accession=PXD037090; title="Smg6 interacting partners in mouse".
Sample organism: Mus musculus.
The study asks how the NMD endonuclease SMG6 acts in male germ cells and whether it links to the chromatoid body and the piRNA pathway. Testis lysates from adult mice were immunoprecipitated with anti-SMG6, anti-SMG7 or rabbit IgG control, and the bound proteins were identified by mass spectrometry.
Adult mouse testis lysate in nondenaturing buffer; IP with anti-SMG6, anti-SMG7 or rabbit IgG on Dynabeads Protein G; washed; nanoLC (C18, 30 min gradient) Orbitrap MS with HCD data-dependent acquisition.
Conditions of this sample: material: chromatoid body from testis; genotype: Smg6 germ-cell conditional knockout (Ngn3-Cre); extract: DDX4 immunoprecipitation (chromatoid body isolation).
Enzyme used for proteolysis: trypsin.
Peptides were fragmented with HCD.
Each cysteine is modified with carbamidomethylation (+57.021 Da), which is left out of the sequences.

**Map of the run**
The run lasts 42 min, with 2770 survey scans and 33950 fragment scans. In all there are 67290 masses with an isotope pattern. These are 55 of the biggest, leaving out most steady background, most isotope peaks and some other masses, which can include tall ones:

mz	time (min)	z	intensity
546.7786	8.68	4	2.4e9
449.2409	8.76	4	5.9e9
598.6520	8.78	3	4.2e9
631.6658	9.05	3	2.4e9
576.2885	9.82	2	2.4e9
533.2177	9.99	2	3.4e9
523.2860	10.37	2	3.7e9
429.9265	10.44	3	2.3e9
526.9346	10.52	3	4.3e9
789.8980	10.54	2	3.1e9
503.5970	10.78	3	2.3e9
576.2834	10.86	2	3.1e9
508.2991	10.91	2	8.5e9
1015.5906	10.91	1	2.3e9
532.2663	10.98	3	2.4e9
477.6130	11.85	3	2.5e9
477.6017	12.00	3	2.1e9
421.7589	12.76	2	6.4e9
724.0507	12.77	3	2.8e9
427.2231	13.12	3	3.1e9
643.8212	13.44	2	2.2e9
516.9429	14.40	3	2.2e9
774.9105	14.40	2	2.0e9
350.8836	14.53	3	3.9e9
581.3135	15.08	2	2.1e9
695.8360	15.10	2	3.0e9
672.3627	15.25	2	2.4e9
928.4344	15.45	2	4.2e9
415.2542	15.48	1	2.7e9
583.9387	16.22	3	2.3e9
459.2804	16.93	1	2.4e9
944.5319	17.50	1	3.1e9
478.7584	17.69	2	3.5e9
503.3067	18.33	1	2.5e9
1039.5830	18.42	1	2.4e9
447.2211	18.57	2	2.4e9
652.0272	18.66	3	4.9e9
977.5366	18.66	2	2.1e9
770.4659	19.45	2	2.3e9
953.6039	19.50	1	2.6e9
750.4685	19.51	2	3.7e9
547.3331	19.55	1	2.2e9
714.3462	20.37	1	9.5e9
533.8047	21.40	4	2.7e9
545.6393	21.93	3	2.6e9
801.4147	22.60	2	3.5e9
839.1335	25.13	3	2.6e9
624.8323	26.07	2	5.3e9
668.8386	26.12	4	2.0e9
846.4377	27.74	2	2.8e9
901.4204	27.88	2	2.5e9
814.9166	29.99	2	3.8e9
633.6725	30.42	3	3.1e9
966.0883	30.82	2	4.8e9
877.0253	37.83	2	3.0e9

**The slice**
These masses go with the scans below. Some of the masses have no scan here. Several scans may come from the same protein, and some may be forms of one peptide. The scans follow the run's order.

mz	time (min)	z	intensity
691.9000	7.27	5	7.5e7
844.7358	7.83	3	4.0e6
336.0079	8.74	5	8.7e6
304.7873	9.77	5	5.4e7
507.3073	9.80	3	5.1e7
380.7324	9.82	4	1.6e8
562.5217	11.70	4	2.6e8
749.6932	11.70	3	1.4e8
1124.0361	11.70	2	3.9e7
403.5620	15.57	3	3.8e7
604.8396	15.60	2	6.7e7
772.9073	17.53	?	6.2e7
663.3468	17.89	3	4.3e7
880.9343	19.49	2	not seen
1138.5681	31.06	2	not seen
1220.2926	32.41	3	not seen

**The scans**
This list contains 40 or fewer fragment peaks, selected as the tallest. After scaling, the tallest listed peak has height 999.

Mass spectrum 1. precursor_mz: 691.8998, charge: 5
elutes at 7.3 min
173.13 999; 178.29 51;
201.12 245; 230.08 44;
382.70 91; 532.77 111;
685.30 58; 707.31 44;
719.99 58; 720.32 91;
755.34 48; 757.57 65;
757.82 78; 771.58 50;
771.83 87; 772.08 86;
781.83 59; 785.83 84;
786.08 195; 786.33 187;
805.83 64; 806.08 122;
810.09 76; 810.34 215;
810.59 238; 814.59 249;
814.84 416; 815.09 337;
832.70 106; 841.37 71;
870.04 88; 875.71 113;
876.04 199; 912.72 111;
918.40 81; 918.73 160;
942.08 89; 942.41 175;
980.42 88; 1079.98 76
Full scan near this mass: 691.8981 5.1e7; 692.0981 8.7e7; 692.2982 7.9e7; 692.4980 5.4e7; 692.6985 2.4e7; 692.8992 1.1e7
Sequences that fit:
* SLNGGSDAQESNHPQHN[Deamidated]GDSNEDGKDSREASSK: 0.65
* SLN[Deamidated]GGSDAQESNHPQHNGDSNEDGKDSREASSK: 0.05
* SLNGGSDAQESNHPQHNGDSNEDGKDSREASSK isolated at M+1: 0.05
* SLNGGSDAQESNHPQ[Deamidated]HNGDSNEDGKDSREASSK: 0.05
Fragment assignments (top candidate):
173.13 999 a2; 178.29 51 ?;
201.12 245 b2; 230.08 44 ?;
382.70 91 y7^2; 532.77 111 y10^2;
685.30 58 ?; 707.31 44 ?;
719.99 58 ?; 720.32 91 y20^3;
755.34 48 y14^2; 757.57 65 ?;
757.82 78 ?; 771.58 50 ?;
771.83 87 ?; 772.08 86 ?;
781.83 59 ?; 785.83 84 ?;
786.08 195 ?; 786.33 187 ?;
805.83 64 ?; 806.08 122 ?;
810.09 76 ?; 810.34 215 ?;
810.59 238 ?; 814.59 249 ?;
814.84 416 ?; 815.09 337 ?;
832.70 106 ?; 841.37 71 y16^2;
870.04 88 ?; 875.71 113 ?;
876.04 199 y24^3; 912.72 111 ?;
918.40 81 ?; 918.73 160 y25^3;
942.08 89 ?; 942.41 175 y26^3;
980.42 88 ?; 1079.98 76 y20^2

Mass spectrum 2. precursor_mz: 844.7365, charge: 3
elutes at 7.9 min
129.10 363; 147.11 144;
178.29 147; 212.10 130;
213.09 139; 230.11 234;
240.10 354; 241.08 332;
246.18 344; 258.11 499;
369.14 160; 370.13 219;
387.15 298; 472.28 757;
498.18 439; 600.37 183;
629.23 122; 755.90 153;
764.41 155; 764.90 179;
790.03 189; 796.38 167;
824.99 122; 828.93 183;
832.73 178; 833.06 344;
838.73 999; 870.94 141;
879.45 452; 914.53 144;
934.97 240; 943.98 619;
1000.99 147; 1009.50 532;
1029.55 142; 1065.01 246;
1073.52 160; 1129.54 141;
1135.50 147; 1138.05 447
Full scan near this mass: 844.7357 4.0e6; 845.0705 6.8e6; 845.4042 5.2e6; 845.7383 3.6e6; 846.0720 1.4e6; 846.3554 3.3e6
Sequences that fit:
* QEEQMETEQQNKDEGKKPEVK: 0.99
Fragment assignments:
129.10 363 y1-18; 147.11 144 y1;
178.29 147 ?; 212.10 130 ?;
213.09 139 ?; 230.11 234 a2;
240.10 354 b2-18; 241.08 332 b2-17;
246.18 344 y2; 258.11 499 b2;
369.14 160 b3-18; 370.13 219 b3-17;
387.15 298 b3; 472.28 757 y4;
498.18 439 b4-17; 600.37 183 y5;
629.23 122 b5-17; 755.90 153 y13-17^2;
764.41 155 y13^2; 764.90 179 ?;
790.03 189 ?; 796.38 167 ?;
824.99 122 ?; 828.93 183 y14^2;
832.73 178 ?; 833.06 344 ?;
838.73 999 precursor-18^3; 870.94 141 y15-17^2;
879.45 452 y15^2; 914.53 144 y8;
934.97 240 y16-18^2; 943.98 619 y16^2;
1000.99 147 y17-17^2; 1009.50 532 y17^2;
1029.55 142 y9; 1065.01 246 y18-17^2;
1073.52 160 y18^2; 1129.54 141 y19-17^2;
1135.50 147 b19-17^2; 1138.05 447 y19^2

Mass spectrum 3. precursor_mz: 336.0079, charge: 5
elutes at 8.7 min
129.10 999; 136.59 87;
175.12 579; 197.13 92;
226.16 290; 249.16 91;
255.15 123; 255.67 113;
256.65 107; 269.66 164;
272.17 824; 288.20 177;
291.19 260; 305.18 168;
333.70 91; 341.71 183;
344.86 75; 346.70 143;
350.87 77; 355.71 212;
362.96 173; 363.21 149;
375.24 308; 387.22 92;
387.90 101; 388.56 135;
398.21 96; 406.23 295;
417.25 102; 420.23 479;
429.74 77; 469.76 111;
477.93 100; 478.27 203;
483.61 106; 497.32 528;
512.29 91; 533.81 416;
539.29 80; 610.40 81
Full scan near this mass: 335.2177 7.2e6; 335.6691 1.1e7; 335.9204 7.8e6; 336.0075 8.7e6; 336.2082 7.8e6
Sequences that fit:
* RGRPAATEVKIPKPR: 0.99
Fragment assignments:
129.10 999 ?; 136.59 87 y2^2;
175.12 579 y1; 197.13 92 ?;
226.16 290 internal-PK; 249.16 91 y4^2;
255.15 123 y2-17; 255.67 113 ?;
256.65 107 ?; 269.66 164 b5^2;
272.17 824 y2; 288.20 177 ?;
291.19 260 ?; 305.18 168 b6^2;
333.70 91 ?; 341.71 183 ?;
344.86 75 ?; 346.70 143 b7-18^2;
350.87 77 ?; 355.71 212 b7^2;
362.96 173 ?; 363.21 149 ?;
375.24 308 ?; 387.22 92 ?;
387.90 101 ?; 388.56 135 ?;
398.21 96 ?; 406.23 295 ?;
417.25 102 ?; 420.23 479 b8^2;
429.74 77 ?; 469.76 111 b9^2;
477.93 100 ?; 478.27 203 ?;
483.61 106 ?; 497.32 528 y4;
512.29 91 ?; 533.81 416 b10^2;
539.29 80 ?; 610.40 81 y5

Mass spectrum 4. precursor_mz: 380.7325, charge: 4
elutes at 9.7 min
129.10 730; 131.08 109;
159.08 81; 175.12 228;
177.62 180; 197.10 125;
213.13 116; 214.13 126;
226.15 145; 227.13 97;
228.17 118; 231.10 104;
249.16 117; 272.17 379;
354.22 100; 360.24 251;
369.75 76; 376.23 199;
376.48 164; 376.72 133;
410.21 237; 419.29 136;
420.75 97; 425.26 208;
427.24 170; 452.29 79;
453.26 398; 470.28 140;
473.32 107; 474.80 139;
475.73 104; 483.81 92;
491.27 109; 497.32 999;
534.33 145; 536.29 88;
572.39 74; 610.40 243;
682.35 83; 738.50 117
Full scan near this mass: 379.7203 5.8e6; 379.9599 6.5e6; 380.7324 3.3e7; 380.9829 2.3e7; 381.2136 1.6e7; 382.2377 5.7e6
Against scan 3, this peptide measures about 156.10 Da lighter. The peaks in common include that scan's y1, y2, y4, y4^2 and y5. Moved by the same mass, divided by the ion's charge: that scan's b6^2 to 227.13 (b5^2 here).
Sequences that fit:
* GRPAATEVKIPKPR: 0.99
Fragment assignments:
129.10 730 ?; 131.08 109 ?;
159.08 81 ?; 175.12 228 y1;
177.62 180 ?; 197.10 125 b2-17;
213.13 116 ?; 214.13 126 b2;
226.15 145 internal-PK; 227.13 97 b5^2;
228.17 118 internal-VK; 231.10 104 internal-TE;
249.16 117 y4^2; 272.17 379 y2;
354.22 100 ?; 360.24 251 ?;
369.75 76 y6^2; 376.23 199 precursor-18^4;
376.48 164 precursor-18^4+i; 376.72 133 ?;
410.21 237 ?; 419.29 136 y7^2;
420.75 97 ?; 425.26 208 a5;
427.24 170 ?; 452.29 79 ?;
453.26 398 b5; 470.28 140 ?;
473.32 107 ?; 474.80 139 y8-18^2;
475.73 104 ?; 483.81 92 y8^2;
491.27 109 ?; 497.32 999 y4;
534.33 145 y9^2; 536.29 88 b6-18;
572.39 74 ?; 610.40 243 y5;
682.35 83 ?; 738.50 117 y6

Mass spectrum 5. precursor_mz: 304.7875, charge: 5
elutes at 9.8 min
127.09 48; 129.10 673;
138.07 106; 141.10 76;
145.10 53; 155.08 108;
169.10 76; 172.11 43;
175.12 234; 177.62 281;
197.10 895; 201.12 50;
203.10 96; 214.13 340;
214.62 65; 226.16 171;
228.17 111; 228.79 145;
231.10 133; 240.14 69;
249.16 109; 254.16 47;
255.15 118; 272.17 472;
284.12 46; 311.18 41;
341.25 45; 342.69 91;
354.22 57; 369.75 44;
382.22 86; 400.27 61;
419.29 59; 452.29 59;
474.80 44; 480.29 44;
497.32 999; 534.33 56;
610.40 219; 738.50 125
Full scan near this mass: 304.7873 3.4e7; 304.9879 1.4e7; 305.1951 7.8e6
Same neutral mass as scan 4, at another charge and at about the same time. Shared peaks include scan 4's y2, y4, y4^2, y5, y6, y6^2, y7^2 and y9^2.
Sequences that fit:
* GRPAATEVKIPKPR: 0.99
Fragment assignments:
127.09 48 ?; 129.10 673 ?;
138.07 106 ?; 141.10 76 internal-PA-28;
145.10 53 ?; 155.08 108 ?;
169.10 76 internal-PA; 172.11 43 ?;
175.12 234 y1; 177.62 281 ?;
197.10 895 b2-17; 201.12 50 ?;
203.10 96 internal-TE-28; 214.13 340 b2;
214.62 65 ?; 226.16 171 internal-PK;
228.17 111 internal-VK; 228.79 145 ?;
231.10 133 internal-TE; 240.14 69 ?;
249.16 109 y4^2; 254.16 47 y2-18;
255.15 118 y2-17; 272.17 472 y2;
284.12 46 ?; 311.18 41 b3;
341.25 45 internal-VKI; 342.69 91 ?;
354.22 57 a4; 369.75 44 y6^2;
382.22 86 b4; 400.27 61 y3;
419.29 59 y7^2; 452.29 59 ?;
474.80 44 y8-18^2; 480.29 44 y4-17;
497.32 999 y4; 534.33 56 y9^2;
610.40 219 y5; 738.50 125 y6

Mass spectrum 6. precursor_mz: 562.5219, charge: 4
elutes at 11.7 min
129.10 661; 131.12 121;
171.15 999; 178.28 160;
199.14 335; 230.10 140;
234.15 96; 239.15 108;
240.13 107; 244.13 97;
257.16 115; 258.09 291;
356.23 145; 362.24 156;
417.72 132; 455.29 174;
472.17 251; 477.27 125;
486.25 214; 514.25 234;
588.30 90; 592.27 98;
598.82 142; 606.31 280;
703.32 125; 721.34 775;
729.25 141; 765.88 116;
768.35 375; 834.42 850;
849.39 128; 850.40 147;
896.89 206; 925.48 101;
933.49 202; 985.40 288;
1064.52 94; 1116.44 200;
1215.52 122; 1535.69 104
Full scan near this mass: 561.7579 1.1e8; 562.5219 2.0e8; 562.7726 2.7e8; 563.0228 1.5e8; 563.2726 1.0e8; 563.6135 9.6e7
Sequences that fit:
* VVKQPCPSDGDMVIDEDKSK: 0.99
Fragment assignments:
129.10 661 y1-18; 131.12 121 ?;
171.15 999 a2; 178.28 160 ?;
199.14 335 b2; 230.10 140 internal-PC-28;
234.15 96 y2; 239.15 108 ?;
240.13 107 ?; 244.13 97 internal-DK;
257.16 115 internal-KQ; 258.09 291 internal-PC;
356.23 145 internal-VKQ; 362.24 156 y3;
417.72 132 y7^2; 455.29 174 ?;
472.17 251 internal-PSDGD; 477.27 125 y4;
486.25 214 ?; 514.25 234 internal-KQPC;
588.30 90 y5-18; 592.27 98 b11^2;
598.82 142 ?; 606.31 280 y5;
703.32 125 y6-18; 721.34 775 y6;
729.25 141 ?; 765.88 116 ?;
768.35 375 y14^2; 834.42 850 y7;
849.39 128 ?; 850.40 147 ?;
896.89 206 y16^2; 925.48 101 ?;
933.49 202 y8; 985.40 288 ?;
1064.52 94 y9; 1116.44 200 ?;
1215.52 122 ?; 1535.69 104 y14

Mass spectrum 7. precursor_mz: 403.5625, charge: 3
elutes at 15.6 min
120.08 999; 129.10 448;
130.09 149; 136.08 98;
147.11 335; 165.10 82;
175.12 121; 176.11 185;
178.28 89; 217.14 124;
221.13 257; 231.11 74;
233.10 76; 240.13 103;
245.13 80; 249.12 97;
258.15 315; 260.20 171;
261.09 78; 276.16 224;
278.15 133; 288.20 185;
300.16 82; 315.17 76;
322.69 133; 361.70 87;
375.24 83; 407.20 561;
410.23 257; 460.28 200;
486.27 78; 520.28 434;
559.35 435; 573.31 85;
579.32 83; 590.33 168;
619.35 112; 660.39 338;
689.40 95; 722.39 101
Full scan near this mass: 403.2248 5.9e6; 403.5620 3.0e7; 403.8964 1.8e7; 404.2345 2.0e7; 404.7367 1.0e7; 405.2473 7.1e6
Sequences that fit:
* FKVSQVIMEK: 0.99
Fragment assignments:
120.08 999 imm(F); 129.10 448 y1-18;
130.09 149 y1-17; 136.08 98 ?;
147.11 335 y1; 165.10 82 ?;
175.12 121 ?; 176.11 185 ?;
178.28 89 ?; 217.14 124 internal-IM-28;
221.13 257 ?; 231.11 74 ?;
233.10 76 internal-ME-28; 240.13 103 ?;
245.13 80 internal-IM; 249.12 97 ?;
258.15 315 y2-18; 260.20 171 ?;
261.09 78 internal-ME; 276.16 224 y2;
278.15 133 ?; 288.20 185 ?;
300.16 82 ?; 315.17 76 internal-VSQ;
322.69 133 ?; 361.70 87 ?;
375.24 83 b3; 407.20 561 y3;
410.23 257 ?; 460.28 200 ?;
486.27 78 ?; 520.28 434 y4;
559.35 435 ?; 573.31 85 b5-17;
579.32 83 ?; 590.33 168 b5;
619.35 112 y5; 660.39 338 ?;
689.40 95 b6; 722.39 101 ?

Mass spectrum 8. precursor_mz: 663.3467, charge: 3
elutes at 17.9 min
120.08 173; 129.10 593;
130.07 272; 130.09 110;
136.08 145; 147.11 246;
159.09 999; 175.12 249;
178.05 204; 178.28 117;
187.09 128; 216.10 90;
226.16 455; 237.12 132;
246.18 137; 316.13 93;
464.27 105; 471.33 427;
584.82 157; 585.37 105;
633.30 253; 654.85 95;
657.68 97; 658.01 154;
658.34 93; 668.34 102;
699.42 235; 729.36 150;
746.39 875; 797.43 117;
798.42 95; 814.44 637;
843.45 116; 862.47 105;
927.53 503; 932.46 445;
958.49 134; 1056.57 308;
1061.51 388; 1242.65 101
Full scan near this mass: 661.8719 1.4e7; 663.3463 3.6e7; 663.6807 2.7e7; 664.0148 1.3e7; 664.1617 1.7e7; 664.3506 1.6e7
Sequences that fit:
* KGFNEGLWEIDNNPKVK: 0.99
Fragment assignments:
120.08 173 imm(F); 129.10 593 y1-18;
130.07 272 ?; 130.09 110 y1-17;
136.08 145 ?; 147.11 246 y1;
159.09 999 imm(W); 175.12 249 ?;
178.05 204 ?; 178.28 117 ?;
187.09 128 ?; 216.10 90 ?;
226.16 455 internal-PK; 237.12 132 ?;
246.18 137 y2; 316.13 93 internal-WE;
464.27 105 y8^2; 471.33 427 y4;
584.82 157 ?; 585.37 105 y5;
633.30 253 b6; 654.85 95 ?;
657.68 97 precursor-17^3; 658.01 154 precursor-17^3+i;
658.34 93 ?; 668.34 102 ?;
699.42 235 y6; 729.36 150 b7-17;
746.39 875 b7; 797.43 117 y7-17;
798.42 95 ?; 814.44 637 y7;
843.45 116 ?; 862.47 105 ?;
927.53 503 y8; 932.46 445 b8;
958.49 134 ?; 1056.57 308 y9;
1061.51 388 b9; 1242.65 101 y10

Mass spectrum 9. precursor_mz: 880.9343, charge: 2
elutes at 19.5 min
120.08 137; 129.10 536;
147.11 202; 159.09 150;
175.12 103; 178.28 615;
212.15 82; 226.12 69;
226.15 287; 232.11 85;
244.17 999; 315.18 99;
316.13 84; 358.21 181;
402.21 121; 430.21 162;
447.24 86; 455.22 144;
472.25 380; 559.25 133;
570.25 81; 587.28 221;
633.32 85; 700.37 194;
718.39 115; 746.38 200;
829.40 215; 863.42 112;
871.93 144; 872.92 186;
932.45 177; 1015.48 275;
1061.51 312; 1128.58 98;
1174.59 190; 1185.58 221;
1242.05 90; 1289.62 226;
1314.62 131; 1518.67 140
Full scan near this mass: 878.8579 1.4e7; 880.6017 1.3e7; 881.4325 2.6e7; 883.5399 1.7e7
Against scan 8, the neutral mass is about 227.16 Da lighter. The peaks in common include that scan's b7, b8, b9 and y1. Moved by the same mass: scan 8's y4 to 244.17 (y2 here), y5 to 358.21 (y3 here), y6 to 472.25 (y4 here), y7 to 587.28 (y5 here), y8 to 700.37 (y6 here).
Sequences that fit:
* KGFNEGLWEIDNNPK: 0.99
Fragment assignments:
120.08 137 imm(F); 129.10 536 y1-18;
147.11 202 y1; 159.09 150 imm(W);
175.12 103 ?; 178.28 615 ?;
212.15 82 ?; 226.12 69 ?;
226.15 287 y2-18; 232.11 85 ?;
244.17 999 y2; 315.18 99 b3-18;
316.13 84 internal-WE; 358.21 181 y3;
402.21 121 ?; 430.21 162 b4-17;
447.24 86 b4; 455.22 144 y4-17;
472.25 380 y4; 559.25 133 b5-17;
570.25 81 y5-17; 587.28 221 y5;
633.32 85 ?; 700.37 194 y6;
718.39 115 a7; 746.38 200 b7;
829.40 215 y7; 863.42 112 ?;
871.93 144 precursor-18^2; 872.92 186 ?;
932.45 177 b8; 1015.48 275 y8;
1061.51 312 b9; 1128.58 98 y9;
1174.59 190 b10; 1185.58 221 y10;
1242.05 90 ?; 1289.62 226 b11;
1314.62 131 y11; 1518.67 140 ?

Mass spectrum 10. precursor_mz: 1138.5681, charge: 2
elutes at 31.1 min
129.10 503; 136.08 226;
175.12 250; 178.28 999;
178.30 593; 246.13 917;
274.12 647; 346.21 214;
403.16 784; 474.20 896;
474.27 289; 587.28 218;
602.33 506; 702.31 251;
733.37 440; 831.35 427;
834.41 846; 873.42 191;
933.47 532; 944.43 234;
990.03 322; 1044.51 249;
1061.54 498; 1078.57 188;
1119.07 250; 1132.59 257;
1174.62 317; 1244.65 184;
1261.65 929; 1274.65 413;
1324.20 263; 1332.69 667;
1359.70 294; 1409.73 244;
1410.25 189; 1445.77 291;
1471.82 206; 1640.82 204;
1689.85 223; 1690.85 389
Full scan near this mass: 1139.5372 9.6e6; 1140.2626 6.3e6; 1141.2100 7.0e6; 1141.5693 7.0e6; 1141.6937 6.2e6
Sequences that fit:
* CIEALDELASLQVTMQQAQK: 0.99
Fragment assignments:
129.10 503 y1-18; 136.08 226 ?;
175.12 250 ?; 178.28 999 ?;
178.30 593 ?; 246.13 917 a2;
274.12 647 b2; 346.21 214 y3;
403.16 784 b3; 474.20 896 b4;
474.27 289 y4; 587.28 218 b5;
602.33 506 y5; 702.31 251 b6;
733.37 440 y6; 831.35 427 b7;
834.41 846 y7; 873.42 191 ?;
933.47 532 y8; 944.43 234 b8;
990.03 322 ?; 1044.51 249 y9-17;
1061.54 498 y9; 1078.57 188 ?;
1119.07 250 ?; 1132.59 257 ?;
1174.62 317 y10; 1244.65 184 ?;
1261.65 929 y11; 1274.65 413 ?;
1324.20 263 ?; 1332.69 667 y12;
1359.70 294 ?; 1409.73 244 ?;
1410.25 189 ?; 1445.77 291 y13;
1471.82 206 ?; 1640.82 204 ?;
1689.85 223 y15; 1690.85 389 y15+i

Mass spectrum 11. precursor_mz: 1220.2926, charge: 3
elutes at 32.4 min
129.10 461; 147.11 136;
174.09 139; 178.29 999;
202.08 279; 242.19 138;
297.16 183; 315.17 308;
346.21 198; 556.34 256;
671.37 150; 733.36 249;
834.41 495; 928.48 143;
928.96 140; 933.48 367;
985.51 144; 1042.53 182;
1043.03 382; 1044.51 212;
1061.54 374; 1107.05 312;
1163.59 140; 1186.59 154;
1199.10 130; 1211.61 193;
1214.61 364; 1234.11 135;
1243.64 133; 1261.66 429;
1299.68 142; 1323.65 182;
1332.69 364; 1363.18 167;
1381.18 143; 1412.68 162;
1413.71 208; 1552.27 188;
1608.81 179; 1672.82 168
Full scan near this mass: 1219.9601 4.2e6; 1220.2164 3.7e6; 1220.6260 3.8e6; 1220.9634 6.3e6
Sequences that fit:
* NSLKIDNLDVNRCIEALDELASLQVTMQQAQK isolated at M+1: 0.65
* NSLKIDNLDVN[Deamidated]RCIEALDELASLQVTMQQAQK: 0.20
Either deamidation, or the instrument picked a heavier isotope.
Fragment assignments (top candidate):
129.10 461 y1-18; 147.11 136 y1;
174.09 139 a2; 178.29 999 ?;
202.08 279 b2; 242.19 138 internal-LK;
297.16 183 b3-18; 315.17 308 b3;
346.21 198 y3; 556.34 256 b5;
671.37 150 b6; 733.36 249 y6;
834.41 495 y7; 928.48 143 ?;
928.96 140 ?; 933.48 367 y8;
985.51 144 ?; 1042.53 182 b18^2;
1043.03 382 b18^2+i; 1044.51 212 y9-17;
1061.54 374 y9; 1107.05 312 b19^2;
1163.59 140 b20^2; 1186.59 154 ?;
1199.10 130 b21^2; 1211.61 193 ?;
1214.61 364 ?; 1234.11 135 b22-17^2;
1243.64 133 y11-18; 1261.66 429 y11;
1299.68 142 ?; 1323.65 182 ?;
1332.69 364 y12; 1363.18 167 ?;
1381.18 143 ?; 1412.68 162 ?;
1413.71 208 ?; 1552.27 188 ?;
1608.81 179 ?; 1672.82 168 y15-17

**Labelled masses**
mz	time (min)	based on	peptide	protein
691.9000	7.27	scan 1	SLNGGSDAQESNHPQHN[Deamidated]GDSNEDGKDSREASSK (modification uncertain)	Psip1
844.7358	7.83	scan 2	QEEQMETEQQNKDEGKKPEVK	Psip1
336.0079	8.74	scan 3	RGRPAATEVKIPKPR	Psip1
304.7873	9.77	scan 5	GRPAATEVKIPKPR	Psip1
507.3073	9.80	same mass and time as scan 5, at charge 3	GRPAATEVKIPKPR	Psip1
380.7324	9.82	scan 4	GRPAATEVKIPKPR	Psip1
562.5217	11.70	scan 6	VVKQPCPSDGDMVIDEDKSK	Psip1
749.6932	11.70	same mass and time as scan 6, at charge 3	VVKQPCPSDGDMVIDEDKSK	Psip1
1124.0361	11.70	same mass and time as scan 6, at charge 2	VVKQPCPSDGDMVIDEDKSK	Psip1
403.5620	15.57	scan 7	FKVSQVIMEK	Psip1
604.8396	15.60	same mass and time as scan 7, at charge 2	FKVSQVIMEK	Psip1
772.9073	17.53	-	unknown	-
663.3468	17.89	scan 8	KGFNEGLWEIDNNPKVK	Psip1
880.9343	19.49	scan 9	KGFNEGLWEIDNNPK	Psip1
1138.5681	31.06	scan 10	CIEALDELASLQVTMQQAQK	Psip1
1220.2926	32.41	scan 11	NSLKIDNLDVNRCIEALDELASLQVTMQQAQK isolated at M+1 (uncertain)	Psip1

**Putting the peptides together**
- Scans 1, 2, 3, 4, 5, 6, 7, 8, 9, 10 and 11: 10 peptides of PC4 and SFRS1-interacting protein (Psip1, Q99JF8). These scans cover residues 75-91, 179-193, 198-217, 316-336, 359-390, 404-413 and 475-507 of its 528 residues.